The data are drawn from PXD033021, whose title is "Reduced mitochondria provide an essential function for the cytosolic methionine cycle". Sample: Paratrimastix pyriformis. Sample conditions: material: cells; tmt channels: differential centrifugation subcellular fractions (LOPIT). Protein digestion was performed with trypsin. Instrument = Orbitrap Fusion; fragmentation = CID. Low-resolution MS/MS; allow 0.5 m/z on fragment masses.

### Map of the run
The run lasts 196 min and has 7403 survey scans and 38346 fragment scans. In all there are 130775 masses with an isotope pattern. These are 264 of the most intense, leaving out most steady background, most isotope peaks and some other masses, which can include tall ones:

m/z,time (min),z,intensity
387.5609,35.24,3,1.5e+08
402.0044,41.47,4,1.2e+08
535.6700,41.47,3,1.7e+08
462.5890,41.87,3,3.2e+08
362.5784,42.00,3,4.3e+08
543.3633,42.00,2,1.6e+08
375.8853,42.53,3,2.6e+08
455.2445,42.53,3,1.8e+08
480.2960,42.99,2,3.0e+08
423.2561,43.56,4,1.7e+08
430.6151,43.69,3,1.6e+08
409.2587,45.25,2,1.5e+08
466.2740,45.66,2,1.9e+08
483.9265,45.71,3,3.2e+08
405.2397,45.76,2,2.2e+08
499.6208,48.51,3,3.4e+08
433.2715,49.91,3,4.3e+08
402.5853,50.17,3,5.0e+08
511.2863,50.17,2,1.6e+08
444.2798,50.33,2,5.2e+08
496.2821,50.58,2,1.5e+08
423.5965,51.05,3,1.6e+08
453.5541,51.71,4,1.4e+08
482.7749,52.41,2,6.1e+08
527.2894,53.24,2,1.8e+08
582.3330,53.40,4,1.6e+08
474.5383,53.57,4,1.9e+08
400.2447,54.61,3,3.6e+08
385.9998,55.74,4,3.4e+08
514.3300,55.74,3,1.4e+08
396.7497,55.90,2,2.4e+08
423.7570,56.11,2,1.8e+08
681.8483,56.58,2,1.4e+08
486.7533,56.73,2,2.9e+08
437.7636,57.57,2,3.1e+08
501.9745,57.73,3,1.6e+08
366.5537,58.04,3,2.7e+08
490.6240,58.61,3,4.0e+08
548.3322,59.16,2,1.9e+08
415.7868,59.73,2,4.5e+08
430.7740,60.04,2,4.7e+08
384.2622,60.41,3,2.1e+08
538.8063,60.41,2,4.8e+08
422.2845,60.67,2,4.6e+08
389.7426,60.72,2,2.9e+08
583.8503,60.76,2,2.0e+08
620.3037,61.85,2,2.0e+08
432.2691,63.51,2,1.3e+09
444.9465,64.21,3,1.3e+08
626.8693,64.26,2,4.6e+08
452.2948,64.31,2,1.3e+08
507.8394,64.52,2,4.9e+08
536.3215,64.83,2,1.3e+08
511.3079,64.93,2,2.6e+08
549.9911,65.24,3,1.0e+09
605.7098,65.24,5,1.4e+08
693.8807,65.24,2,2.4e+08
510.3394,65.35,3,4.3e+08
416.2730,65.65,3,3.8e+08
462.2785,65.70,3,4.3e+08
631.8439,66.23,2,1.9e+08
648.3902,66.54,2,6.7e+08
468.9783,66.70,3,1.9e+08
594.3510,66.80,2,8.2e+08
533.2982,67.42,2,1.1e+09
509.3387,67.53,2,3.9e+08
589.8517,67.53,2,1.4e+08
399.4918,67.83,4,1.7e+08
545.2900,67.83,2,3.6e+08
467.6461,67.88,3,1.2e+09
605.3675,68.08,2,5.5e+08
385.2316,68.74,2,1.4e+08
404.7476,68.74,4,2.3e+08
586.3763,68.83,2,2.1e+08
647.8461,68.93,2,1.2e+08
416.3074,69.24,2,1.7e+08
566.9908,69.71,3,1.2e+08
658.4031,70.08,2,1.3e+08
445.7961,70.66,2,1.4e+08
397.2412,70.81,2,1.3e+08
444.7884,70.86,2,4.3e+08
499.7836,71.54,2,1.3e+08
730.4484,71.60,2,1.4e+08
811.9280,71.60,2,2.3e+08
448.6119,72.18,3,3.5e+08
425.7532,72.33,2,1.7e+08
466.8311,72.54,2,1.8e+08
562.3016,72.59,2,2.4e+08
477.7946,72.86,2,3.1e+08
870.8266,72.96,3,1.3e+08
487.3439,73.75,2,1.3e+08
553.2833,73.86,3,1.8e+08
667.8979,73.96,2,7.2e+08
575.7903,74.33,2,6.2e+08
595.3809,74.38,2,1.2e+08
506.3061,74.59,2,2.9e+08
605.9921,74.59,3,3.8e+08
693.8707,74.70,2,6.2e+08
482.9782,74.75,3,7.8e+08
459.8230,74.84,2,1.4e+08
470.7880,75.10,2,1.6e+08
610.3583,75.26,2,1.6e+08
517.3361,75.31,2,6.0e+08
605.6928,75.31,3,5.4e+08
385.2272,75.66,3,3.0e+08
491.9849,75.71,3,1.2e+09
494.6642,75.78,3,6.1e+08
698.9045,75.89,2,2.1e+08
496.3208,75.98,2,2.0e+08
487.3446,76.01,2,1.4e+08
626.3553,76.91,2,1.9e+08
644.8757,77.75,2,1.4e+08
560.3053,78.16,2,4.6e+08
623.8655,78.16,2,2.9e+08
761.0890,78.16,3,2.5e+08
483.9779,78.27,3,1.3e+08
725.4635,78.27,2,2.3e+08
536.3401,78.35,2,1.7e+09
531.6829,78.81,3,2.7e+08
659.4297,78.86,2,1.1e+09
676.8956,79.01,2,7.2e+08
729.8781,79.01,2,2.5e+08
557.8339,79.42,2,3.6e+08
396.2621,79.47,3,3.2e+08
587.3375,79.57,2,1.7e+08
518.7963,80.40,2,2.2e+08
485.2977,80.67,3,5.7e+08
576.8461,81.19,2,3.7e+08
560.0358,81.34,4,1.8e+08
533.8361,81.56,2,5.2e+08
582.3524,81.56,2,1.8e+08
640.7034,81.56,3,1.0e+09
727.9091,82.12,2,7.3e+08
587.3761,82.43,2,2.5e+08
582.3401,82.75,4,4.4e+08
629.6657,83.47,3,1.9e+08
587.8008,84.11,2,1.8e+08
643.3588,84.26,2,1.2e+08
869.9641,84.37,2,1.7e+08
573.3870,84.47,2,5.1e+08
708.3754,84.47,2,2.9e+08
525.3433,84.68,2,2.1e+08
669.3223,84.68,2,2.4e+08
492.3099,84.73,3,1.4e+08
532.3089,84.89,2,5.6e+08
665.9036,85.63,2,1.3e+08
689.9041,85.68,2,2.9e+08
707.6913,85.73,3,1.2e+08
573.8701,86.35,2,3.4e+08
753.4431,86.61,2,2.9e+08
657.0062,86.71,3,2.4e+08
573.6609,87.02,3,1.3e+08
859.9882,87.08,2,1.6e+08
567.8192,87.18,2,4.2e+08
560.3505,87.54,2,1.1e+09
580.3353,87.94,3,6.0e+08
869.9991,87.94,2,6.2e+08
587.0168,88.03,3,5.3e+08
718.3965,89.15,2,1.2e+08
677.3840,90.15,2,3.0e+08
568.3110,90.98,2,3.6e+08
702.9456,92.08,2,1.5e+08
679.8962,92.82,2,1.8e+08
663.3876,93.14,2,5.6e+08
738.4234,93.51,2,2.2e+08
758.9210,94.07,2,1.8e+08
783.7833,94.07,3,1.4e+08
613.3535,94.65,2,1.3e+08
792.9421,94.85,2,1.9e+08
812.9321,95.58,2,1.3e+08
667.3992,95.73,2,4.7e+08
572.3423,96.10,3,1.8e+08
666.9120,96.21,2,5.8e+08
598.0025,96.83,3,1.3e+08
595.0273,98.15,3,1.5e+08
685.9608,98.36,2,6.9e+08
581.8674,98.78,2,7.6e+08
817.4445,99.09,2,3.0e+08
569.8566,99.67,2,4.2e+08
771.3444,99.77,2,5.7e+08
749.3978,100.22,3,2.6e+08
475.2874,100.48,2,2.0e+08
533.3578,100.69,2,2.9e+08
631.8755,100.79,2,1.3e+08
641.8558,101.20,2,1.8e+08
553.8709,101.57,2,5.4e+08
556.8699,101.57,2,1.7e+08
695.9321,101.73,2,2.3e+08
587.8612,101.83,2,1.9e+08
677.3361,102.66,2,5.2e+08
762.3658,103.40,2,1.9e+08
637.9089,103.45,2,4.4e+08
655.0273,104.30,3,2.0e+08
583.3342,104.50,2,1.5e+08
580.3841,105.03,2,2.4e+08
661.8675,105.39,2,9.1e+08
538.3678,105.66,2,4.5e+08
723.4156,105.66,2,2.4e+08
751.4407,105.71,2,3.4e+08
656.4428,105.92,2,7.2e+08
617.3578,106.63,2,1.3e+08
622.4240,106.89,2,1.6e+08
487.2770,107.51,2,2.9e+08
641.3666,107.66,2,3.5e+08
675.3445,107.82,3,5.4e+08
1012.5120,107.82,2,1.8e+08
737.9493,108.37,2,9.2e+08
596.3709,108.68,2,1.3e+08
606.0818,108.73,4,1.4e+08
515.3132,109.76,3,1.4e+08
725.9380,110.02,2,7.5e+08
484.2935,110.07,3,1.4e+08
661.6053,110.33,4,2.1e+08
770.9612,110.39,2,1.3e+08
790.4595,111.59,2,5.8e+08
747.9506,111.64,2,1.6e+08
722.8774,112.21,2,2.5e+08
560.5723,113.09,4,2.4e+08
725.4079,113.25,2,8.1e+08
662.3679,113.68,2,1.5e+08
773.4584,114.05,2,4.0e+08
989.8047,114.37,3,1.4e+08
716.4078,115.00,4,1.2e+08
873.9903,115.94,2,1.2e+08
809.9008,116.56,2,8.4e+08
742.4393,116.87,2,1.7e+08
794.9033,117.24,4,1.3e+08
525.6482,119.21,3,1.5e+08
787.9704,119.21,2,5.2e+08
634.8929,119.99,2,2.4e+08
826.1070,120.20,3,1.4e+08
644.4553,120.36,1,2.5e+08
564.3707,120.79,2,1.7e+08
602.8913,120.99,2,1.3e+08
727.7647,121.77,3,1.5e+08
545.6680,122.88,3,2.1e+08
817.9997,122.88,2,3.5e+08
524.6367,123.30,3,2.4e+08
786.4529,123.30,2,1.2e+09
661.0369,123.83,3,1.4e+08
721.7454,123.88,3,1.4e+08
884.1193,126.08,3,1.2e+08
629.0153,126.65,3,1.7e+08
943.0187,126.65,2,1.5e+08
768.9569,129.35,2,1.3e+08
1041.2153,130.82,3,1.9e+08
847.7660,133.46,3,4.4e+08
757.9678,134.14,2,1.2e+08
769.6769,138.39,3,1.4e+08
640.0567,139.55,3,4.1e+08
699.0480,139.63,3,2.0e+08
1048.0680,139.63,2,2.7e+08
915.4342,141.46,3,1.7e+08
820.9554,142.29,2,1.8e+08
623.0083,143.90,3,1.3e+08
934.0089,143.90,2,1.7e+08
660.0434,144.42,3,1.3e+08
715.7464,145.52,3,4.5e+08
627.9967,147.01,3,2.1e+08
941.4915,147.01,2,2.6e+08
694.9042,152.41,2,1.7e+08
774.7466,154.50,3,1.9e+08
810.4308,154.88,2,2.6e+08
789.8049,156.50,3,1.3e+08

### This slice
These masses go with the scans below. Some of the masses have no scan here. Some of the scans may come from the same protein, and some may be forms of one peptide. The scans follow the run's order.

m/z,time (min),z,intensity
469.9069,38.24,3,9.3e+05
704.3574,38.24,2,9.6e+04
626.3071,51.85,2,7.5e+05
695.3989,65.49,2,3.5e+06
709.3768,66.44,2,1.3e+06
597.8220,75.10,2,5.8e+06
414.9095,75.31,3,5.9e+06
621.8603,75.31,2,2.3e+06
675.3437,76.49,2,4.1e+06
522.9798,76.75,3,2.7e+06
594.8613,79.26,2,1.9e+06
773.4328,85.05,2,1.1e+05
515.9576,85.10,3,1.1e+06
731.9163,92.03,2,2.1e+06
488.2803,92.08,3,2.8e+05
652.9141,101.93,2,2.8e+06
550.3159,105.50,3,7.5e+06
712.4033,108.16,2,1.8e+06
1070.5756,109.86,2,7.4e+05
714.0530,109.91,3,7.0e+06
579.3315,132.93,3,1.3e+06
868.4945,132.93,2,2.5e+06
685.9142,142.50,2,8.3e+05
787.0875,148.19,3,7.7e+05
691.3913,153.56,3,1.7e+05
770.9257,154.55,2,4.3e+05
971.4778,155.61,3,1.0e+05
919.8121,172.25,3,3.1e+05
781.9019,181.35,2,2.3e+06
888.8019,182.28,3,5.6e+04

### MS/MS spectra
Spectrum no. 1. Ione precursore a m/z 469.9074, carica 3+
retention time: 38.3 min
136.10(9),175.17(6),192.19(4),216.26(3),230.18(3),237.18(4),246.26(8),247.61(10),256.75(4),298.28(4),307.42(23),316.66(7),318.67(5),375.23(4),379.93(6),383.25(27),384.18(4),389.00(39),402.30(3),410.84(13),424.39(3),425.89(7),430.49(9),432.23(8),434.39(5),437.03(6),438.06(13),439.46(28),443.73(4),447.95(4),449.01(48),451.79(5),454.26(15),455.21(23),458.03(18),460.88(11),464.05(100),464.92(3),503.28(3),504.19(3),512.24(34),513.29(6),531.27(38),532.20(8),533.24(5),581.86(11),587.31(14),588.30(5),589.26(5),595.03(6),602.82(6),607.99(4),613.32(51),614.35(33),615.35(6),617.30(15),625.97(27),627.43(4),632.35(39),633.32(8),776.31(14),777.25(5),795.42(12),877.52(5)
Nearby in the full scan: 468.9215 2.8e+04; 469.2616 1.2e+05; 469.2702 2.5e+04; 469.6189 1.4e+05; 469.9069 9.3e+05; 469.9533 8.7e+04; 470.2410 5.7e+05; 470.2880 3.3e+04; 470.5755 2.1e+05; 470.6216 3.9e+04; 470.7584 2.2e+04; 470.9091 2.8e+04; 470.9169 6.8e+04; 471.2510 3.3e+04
Suggested sequence: [+229.1629]-DSVTYTEHAR 99%
Protein: Histone H4 (PAPYR_1215, A0ABQ8UHJ3)
Peak assignments: 136.10 -> imm. Y, 175.17 -> y1, 192.19 -> y3(2+), 246.26 -> y2, 307.42 -> y5(2+), 383.25 -> y3, 384.18 -> y3 isotope, 389.00 -> y6(2+), 432.23 -> b2, 439.46 -> y7(2+), 449.01 -> b6(2+), 464.05 -> parent-H2O(3+), 503.28 -> a3, 512.24 -> y4, 531.27 -> b3, 581.86 -> b8(2+), 613.32 -> y5, 617.30 -> b9(2+), 632.35 -> b4, 633.32 -> b4 isotope, 776.31 -> y6, 777.25 -> y6 isotope, 795.42 -> b5, 877.52 -> y7

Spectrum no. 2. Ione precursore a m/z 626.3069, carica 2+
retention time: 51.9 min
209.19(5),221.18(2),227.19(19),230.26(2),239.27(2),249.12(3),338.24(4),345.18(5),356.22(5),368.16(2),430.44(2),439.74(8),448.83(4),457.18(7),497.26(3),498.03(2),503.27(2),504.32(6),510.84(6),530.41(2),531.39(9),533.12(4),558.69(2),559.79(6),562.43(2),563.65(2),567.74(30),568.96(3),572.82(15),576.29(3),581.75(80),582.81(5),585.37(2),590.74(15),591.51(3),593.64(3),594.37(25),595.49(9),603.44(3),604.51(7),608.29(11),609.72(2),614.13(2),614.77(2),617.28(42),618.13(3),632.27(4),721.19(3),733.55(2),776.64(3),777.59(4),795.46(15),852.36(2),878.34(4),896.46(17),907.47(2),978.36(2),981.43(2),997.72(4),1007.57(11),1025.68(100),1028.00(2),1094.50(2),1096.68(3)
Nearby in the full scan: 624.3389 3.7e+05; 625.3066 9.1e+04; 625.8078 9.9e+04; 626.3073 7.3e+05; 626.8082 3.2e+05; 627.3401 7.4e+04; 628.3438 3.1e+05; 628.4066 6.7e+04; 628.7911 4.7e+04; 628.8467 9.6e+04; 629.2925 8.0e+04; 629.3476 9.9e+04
Compared with scan 1, the neutral mass is about 156.10 Da lighter. Recurring here: scan 1's b3, b4, b5 and b8(2+). Shifted by that mass: scan 1's y3 to 227.19 (y2 here), y4 to 356.22 (y3 here), y5 to 457.18 (y4 here).
Suggested sequence: [+229.1629]-DSVTYTEHA 99%
Protein: Histone H4 (PAPYR_1215, A0ABQ8UHJ3)
Peak assignments: 209.19 -> y2-H2O, 227.19 -> y2, 338.24 -> y3-H2O, 345.18 -> b1, 356.22 -> y3, 457.18 -> y4, 503.27 -> a3, 531.39 -> b3, 572.82 -> b8-H2O(2+), 581.75 -> b8(2+), 617.28 -> parent-H2O(2+), 632.27 -> b4, 777.59 -> b5-H2O, 795.46 -> b5, 896.46 -> b6, 1007.57 -> b7-H2O, 1025.68 -> b7

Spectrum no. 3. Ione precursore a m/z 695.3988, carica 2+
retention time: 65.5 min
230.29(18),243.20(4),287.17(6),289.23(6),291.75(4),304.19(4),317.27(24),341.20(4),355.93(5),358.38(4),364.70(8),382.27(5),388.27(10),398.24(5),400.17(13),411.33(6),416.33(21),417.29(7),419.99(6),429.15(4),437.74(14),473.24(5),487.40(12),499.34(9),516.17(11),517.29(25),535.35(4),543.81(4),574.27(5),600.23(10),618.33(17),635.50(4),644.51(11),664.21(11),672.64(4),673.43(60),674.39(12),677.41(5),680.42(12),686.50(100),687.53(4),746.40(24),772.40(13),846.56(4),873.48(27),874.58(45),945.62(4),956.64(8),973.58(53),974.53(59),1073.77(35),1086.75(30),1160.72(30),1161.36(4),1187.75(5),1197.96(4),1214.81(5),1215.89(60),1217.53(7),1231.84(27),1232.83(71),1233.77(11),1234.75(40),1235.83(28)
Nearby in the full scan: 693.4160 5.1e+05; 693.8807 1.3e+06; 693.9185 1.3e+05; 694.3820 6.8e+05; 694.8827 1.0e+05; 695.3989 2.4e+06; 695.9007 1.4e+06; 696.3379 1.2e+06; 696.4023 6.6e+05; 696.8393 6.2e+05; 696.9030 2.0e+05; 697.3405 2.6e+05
Suggested sequence: [+229.1629]-SVTTQQVLER 99%
Protein: Mitotic spindle checkpoint protein MAD2 (PAPYR_2663, A0ABQ8UNT7)
Peak assignments: 287.17 -> y2-NH3, 289.23 -> a1, 304.19 -> y2, 317.27 -> b1, 388.27 -> a2, 398.24 -> b2-H2O, 400.17 -> y3-NH3, 416.33 -> b2, 499.34 -> b3-H2O or y4-NH3, 516.17 -> y4, 517.29 -> b3, 600.23 -> b4-H2O, 618.33 -> b4, 644.51 -> y5, 686.50 -> parent-H2O(2+), 746.40 -> b5, 772.40 -> y6, 846.56 -> a6, 873.48 -> y7, 874.58 -> b6, 945.62 -> a7, 956.64 -> b7-NH3 or y8-H2O, 973.58 -> b7, 974.53 -> y8, 1073.77 -> y9, 1086.75 -> b8, 1187.75 -> a9, 1215.89 -> b9

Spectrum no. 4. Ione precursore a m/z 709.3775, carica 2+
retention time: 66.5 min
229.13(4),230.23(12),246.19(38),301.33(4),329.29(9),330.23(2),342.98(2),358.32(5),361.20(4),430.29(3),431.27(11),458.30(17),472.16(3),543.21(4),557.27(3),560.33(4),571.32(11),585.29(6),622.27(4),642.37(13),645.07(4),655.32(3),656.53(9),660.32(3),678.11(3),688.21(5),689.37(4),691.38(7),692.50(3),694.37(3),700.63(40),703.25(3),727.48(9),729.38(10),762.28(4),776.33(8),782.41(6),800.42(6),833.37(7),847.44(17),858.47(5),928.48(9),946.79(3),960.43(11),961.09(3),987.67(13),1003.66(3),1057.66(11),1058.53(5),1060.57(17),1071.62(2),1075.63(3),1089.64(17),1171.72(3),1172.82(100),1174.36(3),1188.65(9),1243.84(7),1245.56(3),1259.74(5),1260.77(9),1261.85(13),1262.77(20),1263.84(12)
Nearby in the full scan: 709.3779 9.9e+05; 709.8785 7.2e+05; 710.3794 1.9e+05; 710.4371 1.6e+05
Suggested sequence: [+229.1629]-VELASAQEDAR 99%
Protein: Uncharacterized protein (PAPYR_3815, A0ABQ8ULL7)
Peak assignments: 229.13 -> y2-NH3, 246.19 -> y2, 301.33 -> a1, 329.29 -> b1, 361.20 -> y3, 430.29 -> a2, 458.30 -> b2, 571.32 -> b3, 642.37 -> b4, 700.63 -> parent-H2O(2+), 729.38 -> b5, 776.33 -> y7, 782.41 -> b6-H2O, 800.42 -> b6, 847.44 -> y8, 928.48 -> b7, 960.43 -> y9, 1057.66 -> b8, 1058.53 -> b8 isotope, 1071.62 -> y10-H2O, 1089.64 -> y10, 1172.82 -> b9, 1243.84 -> b10

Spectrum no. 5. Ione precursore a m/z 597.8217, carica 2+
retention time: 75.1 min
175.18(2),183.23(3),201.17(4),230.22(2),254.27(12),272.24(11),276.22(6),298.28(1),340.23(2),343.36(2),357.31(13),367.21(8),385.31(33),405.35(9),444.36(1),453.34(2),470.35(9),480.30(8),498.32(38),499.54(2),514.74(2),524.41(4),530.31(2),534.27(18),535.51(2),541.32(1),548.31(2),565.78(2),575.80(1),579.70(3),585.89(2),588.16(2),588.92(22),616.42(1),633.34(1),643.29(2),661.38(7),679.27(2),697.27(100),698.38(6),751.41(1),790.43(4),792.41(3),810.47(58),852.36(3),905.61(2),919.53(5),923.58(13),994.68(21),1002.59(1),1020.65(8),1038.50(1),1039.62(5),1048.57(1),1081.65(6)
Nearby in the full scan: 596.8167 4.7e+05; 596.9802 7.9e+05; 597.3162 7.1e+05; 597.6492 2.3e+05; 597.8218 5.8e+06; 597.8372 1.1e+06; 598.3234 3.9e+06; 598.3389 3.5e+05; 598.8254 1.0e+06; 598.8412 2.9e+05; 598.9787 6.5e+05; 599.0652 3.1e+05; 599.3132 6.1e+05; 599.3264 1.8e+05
Suggested sequence: ISALIYEETR 99%
Protein: Histone H4 (PAPYR_1215, A0ABQ8UHJ3)
Peak assignments: 175.18 -> y1, 183.23 -> b2-H2O, 201.17 -> b2, 254.27 -> b3-H2O, 272.24 -> b3, 276.22 -> y2, 357.31 -> a4, 367.21 -> b4-H2O, 385.31 -> b4, 405.35 -> y3, 453.34 -> y7-H2O(2+), 470.35 -> a5, 480.30 -> b5-H2O, 534.27 -> y4, 588.92 -> parent-H2O(2+), 661.38 -> b6, 697.27 -> y5, 698.38 -> y5 isotope, 790.43 -> b7, 792.41 -> y6-H2O, 810.47 -> y6, 919.53 -> b8, 923.58 -> y7, 994.68 -> y8, 1002.59 -> b9-H2O, 1020.65 -> b9, 1081.65 -> y9

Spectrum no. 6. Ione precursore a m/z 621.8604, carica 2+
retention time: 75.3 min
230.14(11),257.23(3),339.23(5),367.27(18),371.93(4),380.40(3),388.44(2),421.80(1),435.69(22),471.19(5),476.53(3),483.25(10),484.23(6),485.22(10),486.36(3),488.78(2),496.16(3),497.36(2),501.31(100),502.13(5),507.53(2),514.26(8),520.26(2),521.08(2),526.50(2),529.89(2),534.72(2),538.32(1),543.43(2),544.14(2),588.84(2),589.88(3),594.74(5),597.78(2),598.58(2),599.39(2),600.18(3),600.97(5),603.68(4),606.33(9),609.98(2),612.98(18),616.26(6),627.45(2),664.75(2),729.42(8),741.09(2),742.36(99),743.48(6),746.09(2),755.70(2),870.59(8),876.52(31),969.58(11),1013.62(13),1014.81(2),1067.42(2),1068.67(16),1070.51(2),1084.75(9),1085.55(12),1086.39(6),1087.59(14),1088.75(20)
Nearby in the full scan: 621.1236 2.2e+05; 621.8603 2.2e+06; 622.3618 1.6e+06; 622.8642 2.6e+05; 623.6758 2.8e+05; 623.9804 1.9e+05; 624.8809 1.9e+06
Suggested sequence: [+229.1629]-HFLDQVVR 99%
Protein: Histone H4 (PAPYR_1215, A0ABQ8UHJ3)
Peak assignments: 257.23 -> y2-NH3, 339.23 -> a1, 367.27 -> b1, 435.69 -> b5(2+), 485.22 -> b6(2+), 501.31 -> y4, 502.13 -> y4 isotope, 514.26 -> b2, 612.98 -> parent-H2O(2+), 616.26 -> y5, 627.45 -> b3, 729.42 -> y6, 742.36 -> b4, 743.48 -> b4 isotope, 870.59 -> b5, 876.52 -> y7, 969.58 -> b6, 1068.67 -> b7

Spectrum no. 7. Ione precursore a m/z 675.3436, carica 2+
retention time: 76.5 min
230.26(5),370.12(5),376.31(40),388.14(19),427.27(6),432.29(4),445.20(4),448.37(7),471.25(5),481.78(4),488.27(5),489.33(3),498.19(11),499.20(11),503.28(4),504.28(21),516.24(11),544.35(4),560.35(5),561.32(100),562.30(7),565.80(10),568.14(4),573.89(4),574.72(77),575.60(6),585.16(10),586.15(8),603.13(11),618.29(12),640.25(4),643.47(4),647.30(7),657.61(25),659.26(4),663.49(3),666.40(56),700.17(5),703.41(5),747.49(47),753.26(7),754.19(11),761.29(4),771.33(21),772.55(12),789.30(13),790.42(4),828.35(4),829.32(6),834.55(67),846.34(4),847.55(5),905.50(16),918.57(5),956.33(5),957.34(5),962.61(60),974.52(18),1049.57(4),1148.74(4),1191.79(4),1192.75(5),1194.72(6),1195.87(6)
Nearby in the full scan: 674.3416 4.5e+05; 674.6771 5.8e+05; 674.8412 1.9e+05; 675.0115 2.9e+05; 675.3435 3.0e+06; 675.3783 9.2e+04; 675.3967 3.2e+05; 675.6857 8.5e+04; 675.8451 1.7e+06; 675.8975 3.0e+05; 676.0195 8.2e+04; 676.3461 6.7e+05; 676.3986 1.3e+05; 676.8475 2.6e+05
Suggested sequence: none found

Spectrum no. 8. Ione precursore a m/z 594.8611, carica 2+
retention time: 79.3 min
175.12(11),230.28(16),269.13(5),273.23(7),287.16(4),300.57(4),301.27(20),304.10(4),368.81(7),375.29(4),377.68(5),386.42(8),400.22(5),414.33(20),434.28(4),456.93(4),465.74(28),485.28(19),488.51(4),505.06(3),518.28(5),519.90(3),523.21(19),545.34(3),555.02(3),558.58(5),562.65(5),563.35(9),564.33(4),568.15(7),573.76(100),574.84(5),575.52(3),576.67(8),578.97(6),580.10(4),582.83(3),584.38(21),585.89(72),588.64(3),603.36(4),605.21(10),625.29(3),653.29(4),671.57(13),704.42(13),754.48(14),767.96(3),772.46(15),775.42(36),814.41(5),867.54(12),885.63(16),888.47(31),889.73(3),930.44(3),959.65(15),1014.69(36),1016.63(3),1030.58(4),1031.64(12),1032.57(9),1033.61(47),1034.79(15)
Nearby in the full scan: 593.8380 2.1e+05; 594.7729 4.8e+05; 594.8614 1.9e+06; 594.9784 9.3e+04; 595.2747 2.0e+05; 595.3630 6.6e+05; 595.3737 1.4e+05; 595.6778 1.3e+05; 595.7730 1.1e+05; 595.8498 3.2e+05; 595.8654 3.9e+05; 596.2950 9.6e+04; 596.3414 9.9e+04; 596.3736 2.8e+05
Suggested sequence: [+229.1629]-AIAVSTLER 99%
Protein: Exocyst complex component Sec8 (PAPYR_999, A0ABQ8UZY6)
Peak assignments: 175.12 -> y1, 273.23 -> a1, 287.16 -> y2-NH3, 301.27 -> b1, 304.10 -> y2, 386.42 -> a2, 400.22 -> y3-NH3, 414.33 -> b2, 485.28 -> b3, 518.28 -> y4, 584.38 -> b4, 585.89 -> parent-H2O(2+), 605.21 -> y5, 671.57 -> b5, 704.42 -> y6, 754.48 -> b6-H2O, 772.46 -> b6, 775.42 -> y7, 867.54 -> b7-H2O, 885.63 -> b7, 888.47 -> y8, 1014.69 -> b8

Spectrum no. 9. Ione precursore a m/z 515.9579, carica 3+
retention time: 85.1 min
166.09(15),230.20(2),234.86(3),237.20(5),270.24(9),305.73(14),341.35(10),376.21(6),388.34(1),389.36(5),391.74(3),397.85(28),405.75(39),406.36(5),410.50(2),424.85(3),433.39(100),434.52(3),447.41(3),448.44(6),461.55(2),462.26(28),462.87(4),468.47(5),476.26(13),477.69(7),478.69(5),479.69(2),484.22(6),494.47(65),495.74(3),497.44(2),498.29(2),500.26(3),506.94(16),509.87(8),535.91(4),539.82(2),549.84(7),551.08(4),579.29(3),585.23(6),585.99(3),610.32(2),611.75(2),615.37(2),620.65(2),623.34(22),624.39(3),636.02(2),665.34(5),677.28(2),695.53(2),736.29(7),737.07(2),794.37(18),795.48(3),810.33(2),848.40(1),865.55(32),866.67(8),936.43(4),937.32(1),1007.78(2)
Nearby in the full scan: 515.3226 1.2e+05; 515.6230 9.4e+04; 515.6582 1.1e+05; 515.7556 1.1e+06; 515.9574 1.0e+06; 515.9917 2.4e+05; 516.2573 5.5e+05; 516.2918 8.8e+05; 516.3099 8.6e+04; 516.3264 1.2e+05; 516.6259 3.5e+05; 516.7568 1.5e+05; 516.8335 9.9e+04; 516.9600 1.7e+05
Suggested sequence: [+229.1629]-THAAAELFSTIR 99%
Protein: Large subunit ribosomal protein L37A (PAPYR_6528, A0ABQ9YMS9)
Peak assignments: 166.09 -> b1(2+), 270.24 -> b3(2+) or y2-H2O, 305.73 -> b4(2+), 341.35 -> b5(2+), 389.36 -> y3, 405.75 -> b6(2+), 433.39 -> y7(2+), 462.26 -> b7(2+), 476.26 -> y4, 535.91 -> b8(2+), 579.29 -> b9(2+), 610.32 -> b4, 623.34 -> y5, 624.39 -> y5 isotope, 736.29 -> y6, 810.33 -> b6, 865.55 -> y7, 866.67 -> y7 isotope, 936.43 -> y8, 937.32 -> y8 isotope

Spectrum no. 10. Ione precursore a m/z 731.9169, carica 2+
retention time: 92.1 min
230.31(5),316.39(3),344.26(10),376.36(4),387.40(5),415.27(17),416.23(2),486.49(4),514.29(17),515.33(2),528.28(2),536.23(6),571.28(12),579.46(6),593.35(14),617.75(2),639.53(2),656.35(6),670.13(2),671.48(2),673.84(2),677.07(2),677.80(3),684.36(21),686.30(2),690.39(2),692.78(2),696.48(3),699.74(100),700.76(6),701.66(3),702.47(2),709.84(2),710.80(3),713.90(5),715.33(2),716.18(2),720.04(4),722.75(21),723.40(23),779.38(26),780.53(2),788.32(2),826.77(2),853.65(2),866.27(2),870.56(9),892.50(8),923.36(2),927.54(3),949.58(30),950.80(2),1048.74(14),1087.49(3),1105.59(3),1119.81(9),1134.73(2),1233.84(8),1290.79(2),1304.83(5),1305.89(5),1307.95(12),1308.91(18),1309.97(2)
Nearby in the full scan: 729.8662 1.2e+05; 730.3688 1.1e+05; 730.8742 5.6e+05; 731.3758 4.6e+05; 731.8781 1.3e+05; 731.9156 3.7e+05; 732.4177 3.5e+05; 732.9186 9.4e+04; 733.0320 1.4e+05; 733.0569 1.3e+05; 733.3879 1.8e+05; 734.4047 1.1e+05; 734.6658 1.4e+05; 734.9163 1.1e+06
Suggested sequence: [+229.1629]-NAVGIWGC[+57.0215]K[+229.1629] 99%
Protein: Large subunit ribosomal protein L37A (PAPYR_6528, A0ABQ9YMS9)
Peak assignments: 316.39 -> a1, 344.26 -> b1, 376.36 -> y1, 387.40 -> a2, 415.27 -> b2, 416.23 -> b2 isotope, 486.49 -> a3, 514.29 -> b3, 515.33 -> b3 isotope, 536.23 -> y2, 571.28 -> b4, 593.35 -> y3, 656.35 -> a5, 684.36 -> b5, 722.75 -> parent-H2O(2+), 779.38 -> y4, 780.53 -> y4 isotope, 870.56 -> b6, 892.50 -> y5, 927.54 -> b7, 949.58 -> y6, 1048.74 -> y7, 1087.49 -> b8, 1119.81 -> y8

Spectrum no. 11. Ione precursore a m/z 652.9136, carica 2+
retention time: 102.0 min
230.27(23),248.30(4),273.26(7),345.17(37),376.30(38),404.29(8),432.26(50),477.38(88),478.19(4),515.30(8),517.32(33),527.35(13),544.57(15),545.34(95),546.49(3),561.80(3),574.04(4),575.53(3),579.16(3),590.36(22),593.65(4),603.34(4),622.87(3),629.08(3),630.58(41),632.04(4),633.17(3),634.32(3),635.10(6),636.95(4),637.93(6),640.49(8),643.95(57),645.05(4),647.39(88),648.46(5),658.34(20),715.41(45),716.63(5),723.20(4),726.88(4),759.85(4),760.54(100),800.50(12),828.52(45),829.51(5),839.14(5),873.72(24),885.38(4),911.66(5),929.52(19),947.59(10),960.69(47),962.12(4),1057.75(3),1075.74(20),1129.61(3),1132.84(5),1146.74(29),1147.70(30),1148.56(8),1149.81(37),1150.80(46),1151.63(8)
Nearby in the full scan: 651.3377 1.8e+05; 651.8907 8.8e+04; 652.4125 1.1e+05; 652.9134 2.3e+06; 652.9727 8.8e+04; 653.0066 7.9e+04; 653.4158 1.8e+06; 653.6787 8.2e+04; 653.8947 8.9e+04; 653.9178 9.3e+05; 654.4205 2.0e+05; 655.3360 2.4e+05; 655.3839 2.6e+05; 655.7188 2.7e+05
Suggested sequence: [+229.1629]-DSILGITK[+229.1629] 99%
Protein: Histone H4 (PAPYR_1215, A0ABQ8UHJ3)
Peak assignments: 345.17 -> b1, 376.30 -> y1, 404.29 -> a2, 432.26 -> b2, 477.38 -> y2, 478.19 -> y2 isotope, 517.32 -> a3, 527.35 -> b3-H2O, 545.34 -> b3, 546.49 -> b3 isotope, 590.36 -> y3, 640.49 -> b4-H2O, 643.95 -> parent-H2O(2+), 647.39 -> y4, 648.46 -> y4 isotope, 658.34 -> b4, 715.41 -> b5, 760.54 -> y5, 800.50 -> a6, 828.52 -> b6, 829.51 -> b6 isotope, 873.72 -> y6, 911.66 -> b7-H2O, 929.52 -> b7, 960.69 -> y7

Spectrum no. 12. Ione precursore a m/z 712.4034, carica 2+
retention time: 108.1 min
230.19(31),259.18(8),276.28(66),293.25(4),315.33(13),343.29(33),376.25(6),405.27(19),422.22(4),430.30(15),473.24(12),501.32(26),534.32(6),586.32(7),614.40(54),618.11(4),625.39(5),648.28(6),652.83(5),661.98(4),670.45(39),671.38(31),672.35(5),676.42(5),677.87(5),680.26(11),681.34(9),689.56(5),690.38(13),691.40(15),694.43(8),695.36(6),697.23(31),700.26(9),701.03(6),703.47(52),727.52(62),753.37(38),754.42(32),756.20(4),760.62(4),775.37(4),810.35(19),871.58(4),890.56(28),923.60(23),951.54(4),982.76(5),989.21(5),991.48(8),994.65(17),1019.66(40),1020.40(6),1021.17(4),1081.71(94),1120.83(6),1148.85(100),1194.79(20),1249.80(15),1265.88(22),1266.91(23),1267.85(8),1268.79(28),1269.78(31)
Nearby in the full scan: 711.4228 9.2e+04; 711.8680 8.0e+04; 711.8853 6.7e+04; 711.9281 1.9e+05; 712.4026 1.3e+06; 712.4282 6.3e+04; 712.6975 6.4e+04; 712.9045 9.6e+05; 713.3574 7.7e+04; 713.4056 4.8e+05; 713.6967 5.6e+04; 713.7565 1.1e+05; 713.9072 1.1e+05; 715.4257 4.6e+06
Relative to scan 5, the neutral mass is about 229.16 Da heavier. The peaks in common include scan 5's y2, y3, y4, y5, y6, y7, y8 and y9. Moved by the same mass: that scan's b2 to 430.30, b3 to 501.32, b4 to 614.40, b6 to 890.56, b7 to 1019.66.
Suggested sequence: [+229.1629]-ISALIYEETR 99%
Protein: Histone H4 (PAPYR_1215, A0ABQ8UHJ3)
Peak assignments: 259.18 -> y2-NH3, 276.28 -> y2, 315.33 -> a1, 343.29 -> b1, 405.27 -> y3, 430.30 -> b2, 473.24 -> a3, 501.32 -> b3, 534.32 -> y4, 586.32 -> a4, 614.40 -> b4, 680.26 -> y5-NH3, 697.23 -> y5, 703.47 -> parent-H2O(2+), 727.52 -> b5, 810.35 -> y6, 890.56 -> b6, 923.60 -> y7, 994.65 -> y8, 1019.66 -> b7, 1081.71 -> y9, 1148.85 -> b8, 1249.80 -> b9

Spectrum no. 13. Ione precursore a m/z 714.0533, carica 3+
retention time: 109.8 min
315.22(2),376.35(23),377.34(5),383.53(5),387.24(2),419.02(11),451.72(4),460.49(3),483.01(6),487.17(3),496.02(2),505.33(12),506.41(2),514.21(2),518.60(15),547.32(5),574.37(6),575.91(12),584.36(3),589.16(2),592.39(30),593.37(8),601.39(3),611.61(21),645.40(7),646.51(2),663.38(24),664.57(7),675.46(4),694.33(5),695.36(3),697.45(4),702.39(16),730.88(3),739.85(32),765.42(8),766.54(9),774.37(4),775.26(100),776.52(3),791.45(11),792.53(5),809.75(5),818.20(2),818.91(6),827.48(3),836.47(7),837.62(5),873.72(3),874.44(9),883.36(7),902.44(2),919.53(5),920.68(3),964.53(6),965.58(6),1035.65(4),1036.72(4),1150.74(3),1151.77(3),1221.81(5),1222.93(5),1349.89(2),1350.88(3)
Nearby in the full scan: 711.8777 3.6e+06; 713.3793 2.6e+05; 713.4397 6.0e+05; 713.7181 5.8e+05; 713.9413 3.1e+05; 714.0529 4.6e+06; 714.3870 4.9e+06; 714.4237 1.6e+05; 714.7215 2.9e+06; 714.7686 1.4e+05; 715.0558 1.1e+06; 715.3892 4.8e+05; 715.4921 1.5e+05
Suggested sequence: [+229.1629]-FAVFAAQADAQQASEK[+229.1629] 99%
Protein: Highly reducing polyketide synthase sdnO (PAPYR_8743, A0ABQ8UFG9)
Peak assignments: 376.35 -> y1, 419.02 -> b6(2+), 505.33 -> y2, 506.41 -> y2 isotope, 518.60 -> b8(2+), 547.32 -> b3, 574.37 -> y3-H2O, 575.91 -> b9(2+), 592.39 -> y3, 593.37 -> y3 isotope, 611.61 -> b10(2+), 645.40 -> y4-H2O, 646.51 -> y4-H2O isotope, 663.38 -> y4, 664.57 -> y4 isotope, 675.46 -> b11(2+), 694.33 -> b4, 695.36 -> b4 isotope, 739.85 -> b12(2+), 765.42 -> b5, 775.26 -> b13(2+), 791.45 -> y5, 792.53 -> y5 isotope, 836.47 -> b6, 902.44 -> y6-NH3, 919.53 -> y6, 920.68 -> y6 isotope, 964.53 -> b7, 1035.65 -> b8, 1150.74 -> b9

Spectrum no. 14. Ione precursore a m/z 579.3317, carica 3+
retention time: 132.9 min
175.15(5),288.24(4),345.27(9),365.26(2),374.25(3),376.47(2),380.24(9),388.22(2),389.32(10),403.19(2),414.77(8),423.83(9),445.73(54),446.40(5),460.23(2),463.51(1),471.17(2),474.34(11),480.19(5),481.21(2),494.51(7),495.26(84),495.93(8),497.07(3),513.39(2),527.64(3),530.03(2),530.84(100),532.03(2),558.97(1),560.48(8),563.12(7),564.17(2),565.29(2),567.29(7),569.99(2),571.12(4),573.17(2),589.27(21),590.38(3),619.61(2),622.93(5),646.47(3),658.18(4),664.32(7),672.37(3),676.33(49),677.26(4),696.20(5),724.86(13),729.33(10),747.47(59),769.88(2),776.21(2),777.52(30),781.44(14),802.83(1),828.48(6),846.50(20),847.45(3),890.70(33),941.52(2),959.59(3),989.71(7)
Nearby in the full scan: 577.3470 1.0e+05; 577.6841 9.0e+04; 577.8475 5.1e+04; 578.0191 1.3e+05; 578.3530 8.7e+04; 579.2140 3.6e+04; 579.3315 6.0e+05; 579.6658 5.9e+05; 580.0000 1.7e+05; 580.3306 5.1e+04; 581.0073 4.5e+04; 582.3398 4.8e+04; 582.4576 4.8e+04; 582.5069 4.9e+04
Suggested sequence: [+229.1629]-YGLTLLVASDEGLR 99%
Protein: Mitotic spindle checkpoint protein MAD2 (PAPYR_2663, A0ABQ8UNT7)
Peak assignments: 175.15 -> y1, 288.24 -> y2, 345.27 -> y3, 374.25 -> y7(2+), 389.32 -> b5(2+), 414.77 -> y8-H2O(2+), 423.83 -> y8(2+), 445.73 -> b6(2+), 474.34 -> y4, 495.26 -> b7(2+), 530.84 -> b8(2+), 589.27 -> y5, 590.38 -> y5 isotope, 622.93 -> b10-H2O(2+), 646.47 -> b4-H2O, 672.37 -> y13(2+), 676.33 -> y6, 677.26 -> y6 isotope, 724.86 -> b12(2+), 729.33 -> y7-H2O, 747.47 -> y7, 777.52 -> b5, 781.44 -> b13(2+), 828.48 -> y8-H2O, 846.50 -> y8, 847.45 -> y8 isotope, 890.70 -> b6, 959.59 -> y9, 989.71 -> b7

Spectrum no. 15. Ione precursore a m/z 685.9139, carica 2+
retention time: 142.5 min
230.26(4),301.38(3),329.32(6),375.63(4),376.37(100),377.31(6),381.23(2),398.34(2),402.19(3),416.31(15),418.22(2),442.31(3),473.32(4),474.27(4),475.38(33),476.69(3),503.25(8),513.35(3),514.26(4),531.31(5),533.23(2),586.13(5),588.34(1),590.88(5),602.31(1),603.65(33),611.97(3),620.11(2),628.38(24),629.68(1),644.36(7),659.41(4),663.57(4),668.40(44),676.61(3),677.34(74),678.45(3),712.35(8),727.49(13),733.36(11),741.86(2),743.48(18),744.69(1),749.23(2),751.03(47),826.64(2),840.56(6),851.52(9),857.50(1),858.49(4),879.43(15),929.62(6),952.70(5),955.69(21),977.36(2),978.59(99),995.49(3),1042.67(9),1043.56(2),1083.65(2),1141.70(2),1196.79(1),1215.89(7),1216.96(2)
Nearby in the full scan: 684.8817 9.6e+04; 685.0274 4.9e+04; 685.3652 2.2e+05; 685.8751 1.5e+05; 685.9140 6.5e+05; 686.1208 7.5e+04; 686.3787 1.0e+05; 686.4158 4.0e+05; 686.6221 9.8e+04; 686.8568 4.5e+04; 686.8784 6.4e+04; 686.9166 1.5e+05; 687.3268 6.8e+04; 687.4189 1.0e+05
Suggested sequence: [+229.1629]-VLADVLDQLR 99%
Protein: Highly reducing polyketide synthase sdnO (PAPYR_8743, A0ABQ8UFG9)
Peak assignments: 301.38 -> a1, 329.32 -> b1, 416.31 -> y3, 442.31 -> b2, 514.26 -> y4-NH3, 531.31 -> y4, 628.38 -> b4, 644.36 -> y5, 677.34 -> parent-H2O(2+), 727.49 -> b5, 743.48 -> y6, 858.49 -> y7, 929.62 -> y8, 955.69 -> b7, 1042.67 -> y9, 1043.56 -> y9 isotope, 1083.65 -> b8, 1196.79 -> b9

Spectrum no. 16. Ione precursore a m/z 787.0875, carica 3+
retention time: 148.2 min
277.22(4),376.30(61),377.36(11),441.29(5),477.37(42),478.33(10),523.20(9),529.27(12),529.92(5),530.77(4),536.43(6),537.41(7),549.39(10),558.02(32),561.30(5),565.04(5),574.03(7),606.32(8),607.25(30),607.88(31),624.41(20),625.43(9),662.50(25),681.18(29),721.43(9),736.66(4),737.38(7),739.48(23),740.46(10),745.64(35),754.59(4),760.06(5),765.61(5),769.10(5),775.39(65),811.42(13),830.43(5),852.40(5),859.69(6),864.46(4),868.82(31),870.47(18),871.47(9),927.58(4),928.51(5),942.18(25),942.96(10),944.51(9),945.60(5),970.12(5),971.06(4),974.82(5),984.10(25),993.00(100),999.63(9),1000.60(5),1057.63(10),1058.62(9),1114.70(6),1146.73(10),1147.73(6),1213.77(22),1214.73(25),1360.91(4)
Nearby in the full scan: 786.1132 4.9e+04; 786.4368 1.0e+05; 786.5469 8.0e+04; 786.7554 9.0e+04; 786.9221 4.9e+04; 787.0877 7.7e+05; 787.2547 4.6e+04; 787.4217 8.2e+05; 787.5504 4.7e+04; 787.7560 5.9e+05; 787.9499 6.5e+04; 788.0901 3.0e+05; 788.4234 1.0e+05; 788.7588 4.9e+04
Suggested sequence: [+229.1629]-LAM[+15.9949]TPANLGVFEMDFTK[+229.1629] 99%
Protein: Highly reducing polyketide synthase sdnO (PAPYR_8743, A0ABQ8UFG9)
Peak assignments: 376.30 -> y1, 377.36 -> y1 isotope, 477.37 -> y2, 478.33 -> y2 isotope, 529.27 -> b8(2+), 558.02 -> b9(2+), 561.30 -> b3, 574.03 -> y7(2+), 607.25 -> b10(2+), 624.41 -> y3, 625.43 -> y3 isotope, 662.50 -> b4, 681.18 -> b11(2+), 721.43 -> y4-H2O, 739.48 -> y4, 740.46 -> y4 isotope, 745.64 -> b12(2+), 765.61 -> y11(2+), 811.42 -> b13(2+), 830.43 -> b6, 852.40 -> y5-H2O, 868.82 -> b14(2+), 870.47 -> y5, 871.47 -> y5 isotope, 927.58 -> b7-NH3, 942.18 -> b15(2+), 944.51 -> b7, 945.60 -> b7 isotope, 999.63 -> y6, 1000.60 -> y6 isotope, 1057.63 -> b8, 1114.70 -> b9, 1146.73 -> y7, 1147.73 -> y7 isotope, 1213.77 -> b10, 1360.91 -> b11

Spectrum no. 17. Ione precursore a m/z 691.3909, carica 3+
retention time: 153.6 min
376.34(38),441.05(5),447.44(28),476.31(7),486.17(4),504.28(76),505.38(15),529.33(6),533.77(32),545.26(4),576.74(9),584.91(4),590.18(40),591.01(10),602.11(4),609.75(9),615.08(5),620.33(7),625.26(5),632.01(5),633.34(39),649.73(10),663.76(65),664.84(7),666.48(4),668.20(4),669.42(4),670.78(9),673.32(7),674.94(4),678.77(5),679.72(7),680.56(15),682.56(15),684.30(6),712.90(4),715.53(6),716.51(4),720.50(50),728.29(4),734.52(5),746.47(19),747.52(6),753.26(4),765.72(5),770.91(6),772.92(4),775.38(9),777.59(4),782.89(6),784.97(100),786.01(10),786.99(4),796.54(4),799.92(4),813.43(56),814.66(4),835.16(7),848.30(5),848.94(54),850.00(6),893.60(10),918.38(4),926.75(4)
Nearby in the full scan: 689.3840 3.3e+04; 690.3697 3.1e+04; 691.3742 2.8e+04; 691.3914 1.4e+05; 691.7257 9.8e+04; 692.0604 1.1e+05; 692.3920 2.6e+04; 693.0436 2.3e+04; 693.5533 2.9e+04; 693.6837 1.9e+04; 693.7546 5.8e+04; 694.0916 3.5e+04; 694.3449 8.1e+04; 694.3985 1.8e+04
Suggested sequence: [+229.1629]-WIHDVADIFLEGAK[+229.1629] 99%
Protein: Acyl-CoA-dependent ceramide synthase (PAPYR_3212, A0ABQ8UQK9)
Peak assignments: 376.34 -> y1, 447.44 -> y2, 504.28 -> y3, 505.38 -> y3 isotope, 529.33 -> b2, 533.77 -> b7(2+), 590.18 -> b8(2+), 633.34 -> y4, 663.76 -> b9(2+), 666.48 -> b3, 720.50 -> b10(2+), 746.47 -> y5, 747.52 -> y5 isotope, 784.97 -> b11(2+), 813.43 -> b12(2+), 848.94 -> b13(2+), 893.60 -> y6

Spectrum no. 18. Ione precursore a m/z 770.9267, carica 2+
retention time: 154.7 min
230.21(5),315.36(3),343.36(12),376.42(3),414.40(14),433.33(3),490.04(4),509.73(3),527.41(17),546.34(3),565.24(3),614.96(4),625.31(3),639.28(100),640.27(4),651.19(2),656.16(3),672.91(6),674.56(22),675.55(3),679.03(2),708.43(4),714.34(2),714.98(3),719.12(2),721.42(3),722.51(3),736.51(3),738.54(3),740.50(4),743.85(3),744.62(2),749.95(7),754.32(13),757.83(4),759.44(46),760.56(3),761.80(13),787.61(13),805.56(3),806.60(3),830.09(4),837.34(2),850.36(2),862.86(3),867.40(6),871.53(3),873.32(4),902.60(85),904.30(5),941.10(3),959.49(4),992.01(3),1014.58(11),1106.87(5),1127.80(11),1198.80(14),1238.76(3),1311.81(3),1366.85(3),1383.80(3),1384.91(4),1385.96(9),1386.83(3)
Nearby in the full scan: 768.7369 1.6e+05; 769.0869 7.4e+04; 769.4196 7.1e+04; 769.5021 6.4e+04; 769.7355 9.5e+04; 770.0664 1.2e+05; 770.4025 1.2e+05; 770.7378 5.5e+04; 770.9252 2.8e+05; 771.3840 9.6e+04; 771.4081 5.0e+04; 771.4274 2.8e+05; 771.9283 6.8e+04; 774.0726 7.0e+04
Suggested sequence: [+229.1629]-LALFLN[+0.9840]GFMER 99%
Protein: Exocyst complex component Sec8 (PAPYR_999, A0ABQ8UZY6)
Peak assignments: 315.36 -> a1, 343.36 -> b1, 414.40 -> b2, 527.41 -> b3, 565.24 -> y4-NH3, 639.28 -> y5, 640.27 -> y5 isotope, 674.56 -> b4, 675.55 -> b4 isotope, 736.51 -> y6-H2O, 754.32 -> y6, 761.80 -> parent-H2O(2+), 787.61 -> b5, 867.40 -> y7, 902.60 -> b6, 959.49 -> b7, 1014.58 -> y8, 1106.87 -> b8, 1127.80 -> y9, 1198.80 -> y10, 1366.85 -> b10

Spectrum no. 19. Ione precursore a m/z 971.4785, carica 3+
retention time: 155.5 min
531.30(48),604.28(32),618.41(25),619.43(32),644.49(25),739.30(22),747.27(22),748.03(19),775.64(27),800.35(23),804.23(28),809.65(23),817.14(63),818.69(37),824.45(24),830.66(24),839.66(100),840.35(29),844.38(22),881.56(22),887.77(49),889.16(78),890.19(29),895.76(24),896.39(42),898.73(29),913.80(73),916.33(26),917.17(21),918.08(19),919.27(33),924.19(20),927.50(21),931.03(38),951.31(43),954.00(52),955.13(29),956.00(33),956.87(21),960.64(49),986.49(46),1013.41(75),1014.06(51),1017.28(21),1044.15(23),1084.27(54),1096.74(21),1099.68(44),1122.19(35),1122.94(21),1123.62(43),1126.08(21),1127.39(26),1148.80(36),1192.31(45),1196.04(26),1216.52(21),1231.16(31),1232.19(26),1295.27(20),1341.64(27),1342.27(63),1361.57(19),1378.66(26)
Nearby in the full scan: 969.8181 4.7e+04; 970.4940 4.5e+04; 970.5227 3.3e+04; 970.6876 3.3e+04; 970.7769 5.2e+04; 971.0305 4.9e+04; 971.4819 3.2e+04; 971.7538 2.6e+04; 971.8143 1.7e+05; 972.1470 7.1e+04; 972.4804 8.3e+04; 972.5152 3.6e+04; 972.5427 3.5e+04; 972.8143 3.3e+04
Suggested sequence: [+229.1629]-LC[+57.0215]TPAAAANDYNDAIYAAAQSWIGR 90%
Protein: Transcriptional regulator ATRX (PAPYR_3869, A0ABQ8UMW2)
Peak assignments: 531.30 -> y4, 604.28 -> b3, 618.41 -> y5 or y11(2+), 800.35 -> y7-NH3, 804.23 -> b13(2+), 817.14 -> y7, 839.66 -> b14(2+), 895.76 -> b15(2+), 1013.41 -> b17(2+), 1084.27 -> b19(2+)

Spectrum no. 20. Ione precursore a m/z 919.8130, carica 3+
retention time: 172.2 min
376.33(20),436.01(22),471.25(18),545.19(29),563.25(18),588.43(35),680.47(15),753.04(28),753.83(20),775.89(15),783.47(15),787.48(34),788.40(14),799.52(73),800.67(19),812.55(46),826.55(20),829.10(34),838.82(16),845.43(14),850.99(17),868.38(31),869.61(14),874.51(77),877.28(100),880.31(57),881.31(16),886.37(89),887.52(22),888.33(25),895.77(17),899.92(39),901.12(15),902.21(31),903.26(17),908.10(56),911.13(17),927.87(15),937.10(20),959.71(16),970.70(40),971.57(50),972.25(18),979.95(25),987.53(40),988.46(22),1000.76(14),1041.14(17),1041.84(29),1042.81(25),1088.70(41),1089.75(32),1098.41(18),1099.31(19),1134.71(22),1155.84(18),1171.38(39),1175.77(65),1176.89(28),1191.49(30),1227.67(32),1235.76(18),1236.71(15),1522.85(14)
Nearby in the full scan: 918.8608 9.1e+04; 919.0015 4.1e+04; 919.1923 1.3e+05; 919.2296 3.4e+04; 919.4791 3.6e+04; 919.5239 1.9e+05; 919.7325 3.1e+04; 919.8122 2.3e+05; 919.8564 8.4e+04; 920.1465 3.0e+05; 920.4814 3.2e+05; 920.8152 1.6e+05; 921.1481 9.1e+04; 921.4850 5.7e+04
Suggested sequence: [+229.1629]-VFPTITAESPSYTFTSPNGLLNAT 90%
Protein: Highly reducing polyketide synthase sdnO (PAPYR_8743, A0ABQ8UFG9)
Peak assignments: 588.43 -> y6, 753.04 -> b12-H2O(2+), 787.48 -> b5, 788.40 -> b5 isotope, 799.52 -> y8, 800.67 -> y8 isotope, 812.55 -> b13(2+), 877.28 -> b14-H2O(2+), 886.37 -> b14(2+) or y9, 959.71 -> b7, 979.95 -> b16(2+), 987.53 -> y10, 988.46 -> y10 isotope, 1088.70 -> b8, 1089.75 -> b8 isotope, 1134.71 -> y11, 1175.77 -> b9, 1176.89 -> b9 isotope, 1235.76 -> y12, 1236.71 -> y12 isotope, 1522.85 -> b12

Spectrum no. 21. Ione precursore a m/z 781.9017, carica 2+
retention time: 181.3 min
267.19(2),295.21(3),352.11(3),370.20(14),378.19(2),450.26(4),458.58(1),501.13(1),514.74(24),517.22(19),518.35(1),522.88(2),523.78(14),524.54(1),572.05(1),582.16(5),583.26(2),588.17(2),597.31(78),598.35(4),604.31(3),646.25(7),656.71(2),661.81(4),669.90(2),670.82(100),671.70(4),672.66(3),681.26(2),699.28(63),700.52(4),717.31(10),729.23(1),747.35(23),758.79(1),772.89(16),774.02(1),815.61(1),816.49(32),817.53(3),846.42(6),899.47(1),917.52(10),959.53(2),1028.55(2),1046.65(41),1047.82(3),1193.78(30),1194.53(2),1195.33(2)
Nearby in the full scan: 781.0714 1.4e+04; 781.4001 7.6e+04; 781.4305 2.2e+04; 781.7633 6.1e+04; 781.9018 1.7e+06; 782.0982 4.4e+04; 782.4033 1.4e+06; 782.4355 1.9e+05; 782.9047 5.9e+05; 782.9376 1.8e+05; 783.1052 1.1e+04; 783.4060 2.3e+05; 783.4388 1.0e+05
Suggested sequence: [+229.1629]-GSTEIVTEFFGF 99%
Protein: Mitotic spindle checkpoint protein MAD2 (PAPYR_2663, A0ABQ8UNT7)
Peak assignments: 352.11 -> y3-H2O, 370.20 -> y3, 517.22 -> y4, 518.35 -> y4 isotope, 604.31 -> b4, 646.25 -> y5, 699.28 -> b5-H2O, 717.31 -> b5, 747.35 -> y6, 772.89 -> parent-H2O(2+), 816.49 -> b6, 817.53 -> b6 isotope, 846.42 -> y7, 899.47 -> b7-H2O, 917.52 -> b7, 1028.55 -> b8-H2O, 1046.65 -> b8, 1047.82 -> b8 isotope, 1193.78 -> b9

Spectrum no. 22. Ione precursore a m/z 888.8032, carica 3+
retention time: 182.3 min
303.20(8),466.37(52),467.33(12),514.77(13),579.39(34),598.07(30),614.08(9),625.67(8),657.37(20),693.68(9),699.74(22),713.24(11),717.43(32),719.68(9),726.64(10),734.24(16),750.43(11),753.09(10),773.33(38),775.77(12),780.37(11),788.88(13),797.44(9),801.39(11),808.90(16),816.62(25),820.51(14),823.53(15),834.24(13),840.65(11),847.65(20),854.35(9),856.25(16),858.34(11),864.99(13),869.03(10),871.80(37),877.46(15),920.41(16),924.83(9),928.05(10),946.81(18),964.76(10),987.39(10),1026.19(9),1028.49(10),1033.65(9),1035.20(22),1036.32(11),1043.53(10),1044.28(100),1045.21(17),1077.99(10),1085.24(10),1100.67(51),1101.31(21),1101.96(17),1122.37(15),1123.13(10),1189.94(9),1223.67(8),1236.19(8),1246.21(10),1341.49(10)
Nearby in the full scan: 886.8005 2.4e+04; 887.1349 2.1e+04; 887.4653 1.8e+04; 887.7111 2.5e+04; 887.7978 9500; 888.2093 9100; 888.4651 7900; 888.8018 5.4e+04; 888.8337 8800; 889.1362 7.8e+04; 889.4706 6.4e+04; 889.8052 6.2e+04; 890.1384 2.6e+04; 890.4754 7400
Suggested sequence: [+229.1629]-GSTEIVTEFFGFSINNILYQR 85%
Protein: Mitotic spindle checkpoint protein MAD2 (PAPYR_2663, A0ABQ8UNT7)
Peak assignments: 303.20 -> y2, 466.37 -> y3, 467.33 -> y3 isotope, 579.39 -> y4, 699.74 -> b11(2+), 717.43 -> b5, 773.33 -> b12(2+), 816.62 -> b6 or b13(2+), 920.41 -> y7, 987.39 -> b16(2+), 1033.65 -> y8, 1043.53 -> b17(2+), 1189.94 -> y20(2+)

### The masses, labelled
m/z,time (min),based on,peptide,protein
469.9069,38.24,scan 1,[+229.1629]-DSVTYTEHAR,Histone H4 (A0ABQ8UHJ3)
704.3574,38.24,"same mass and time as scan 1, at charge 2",[+229.1629]-DSVTYTEHAR,Histone H4 (A0ABQ8UHJ3)
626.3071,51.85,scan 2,[+229.1629]-DSVTYTEHA,Histone H4 (A0ABQ8UHJ3)
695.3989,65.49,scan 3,[+229.1629]-SVTTQQVLER,Mitotic spindle checkpoint protein MAD2 (A0ABQ8UNT7)
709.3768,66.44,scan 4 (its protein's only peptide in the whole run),[+229.1629]-VELASAQEDAR,Uncharacterized protein (A0ABQ8ULL7) (rests on one peptide)
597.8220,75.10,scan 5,ISALIYEETR,Histone H4 (A0ABQ8UHJ3)
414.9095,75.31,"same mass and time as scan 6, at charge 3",[+229.1629]-HFLDQVVR,Histone H4 (A0ABQ8UHJ3)
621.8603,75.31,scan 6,[+229.1629]-HFLDQVVR,Histone H4 (A0ABQ8UHJ3)
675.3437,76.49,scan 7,unknown,-
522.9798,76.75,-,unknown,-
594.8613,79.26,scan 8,[+229.1629]-AIAVSTLER,Exocyst complex component Sec8 (A0ABQ8UZY6)
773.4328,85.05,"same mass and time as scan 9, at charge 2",[+229.1629]-THAAAELFSTIR,Large subunit ribosomal protein L37A (A0ABQ9YMS9)
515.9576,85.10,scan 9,[+229.1629]-THAAAELFSTIR,Large subunit ribosomal protein L37A (A0ABQ9YMS9)
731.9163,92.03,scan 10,[+229.1629]-NAVGIWGC[+57.0215]K[+229.1629],Large subunit ribosomal protein L37A (A0ABQ9YMS9)
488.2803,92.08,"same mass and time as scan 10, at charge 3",[+229.1629]-NAVGIWGC[+57.0215]K[+229.1629],Large subunit ribosomal protein L37A (A0ABQ9YMS9)
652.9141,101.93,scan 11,[+229.1629]-DSILGITK[+229.1629],Histone H4 (A0ABQ8UHJ3)
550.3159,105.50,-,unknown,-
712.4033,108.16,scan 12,[+229.1629]-ISALIYEETR,Histone H4 (A0ABQ8UHJ3)
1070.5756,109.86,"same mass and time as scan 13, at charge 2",[+229.1629]-FAVFAAQADAQQASEK[+229.1629],Highly reducing polyketide synthase sdnO (A0ABQ8UFG9)
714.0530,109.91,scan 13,[+229.1629]-FAVFAAQADAQQASEK[+229.1629],Highly reducing polyketide synthase sdnO (A0ABQ8UFG9)
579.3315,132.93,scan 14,[+229.1629]-YGLTLLVASDEGLR,Mitotic spindle checkpoint protein MAD2 (A0ABQ8UNT7)
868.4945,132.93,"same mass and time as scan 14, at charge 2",[+229.1629]-YGLTLLVASDEGLR,Mitotic spindle checkpoint protein MAD2 (A0ABQ8UNT7)
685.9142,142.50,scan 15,[+229.1629]-VLADVLDQLR,Highly reducing polyketide synthase sdnO (A0ABQ8UFG9)
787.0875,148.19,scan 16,[+229.1629]-LAM[+15.9949]TPANLGVFEMDFTK[+229.1629],Highly reducing polyketide synthase sdnO (A0ABQ8UFG9)
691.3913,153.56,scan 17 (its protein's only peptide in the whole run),[+229.1629]-WIHDVADIFLEGAK[+229.1629],Acyl-CoA-dependent ceramide synthase (A0ABQ8UQK9) (rests on one peptide)
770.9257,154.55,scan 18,[+229.1629]-LALFLN[+0.9840]GFMER,Exocyst complex component Sec8 (A0ABQ8UZY6)
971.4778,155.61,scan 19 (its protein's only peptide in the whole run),[+229.1629]-LC[+57.0215]TPAAAANDYNDAIYAAAQSWIGR,Transcriptional regulator ATRX (A0ABQ8UMW2) (rests on one peptide)
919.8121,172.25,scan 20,[+229.1629]-VFPTITAESPSYTFTSPNGLLNAT,Highly reducing polyketide synthase sdnO (A0ABQ8UFG9)
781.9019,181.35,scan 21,[+229.1629]-GSTEIVTEFFGF,Mitotic spindle checkpoint protein MAD2 (A0ABQ8UNT7)
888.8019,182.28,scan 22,[+229.1629]-GSTEIVTEFFGFSINNILYQR,Mitotic spindle checkpoint protein MAD2 (A0ABQ8UNT7)

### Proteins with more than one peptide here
- Scans 1, 2, 5, 6, 11 and 12: 5 peptides of Histone H4 (PAPYR_1215, A0ABQ8UHJ3). These scans cover residues 25-32, 47-56 and 61-78 of its 103 residues.
- Scans 3, 14, 21 and 22: 4 peptides of Mitotic spindle checkpoint protein MAD2 (PAPYR_2663, A0ABQ8UNT7). These scans cover residues 15-35, 49-62 and 90-99 of its 205 residues.
- Scans 8 and 18: 2 peptides of Exocyst complex component Sec8 (PAPYR_999, A0ABQ8UZY6). These scans cover residues 842-852 and 1395-1403 of its 1409 residues.
- Scans 9 and 10: 2 peptides of Large subunit ribosomal protein L37A (PAPYR_6528, A0ABQ9YMS9). These scans cover residues 55-63 and 78-89 of its 96 residues.
- Scans 13, 15, 16 and 20: 4 peptides of Highly reducing polyketide synthase sdnO (PAPYR_8743, A0ABQ8UFG9). These scans cover residues 2792-2808, 2822-2837, 3085-3108 and 3253-3262 of its 3497 residues.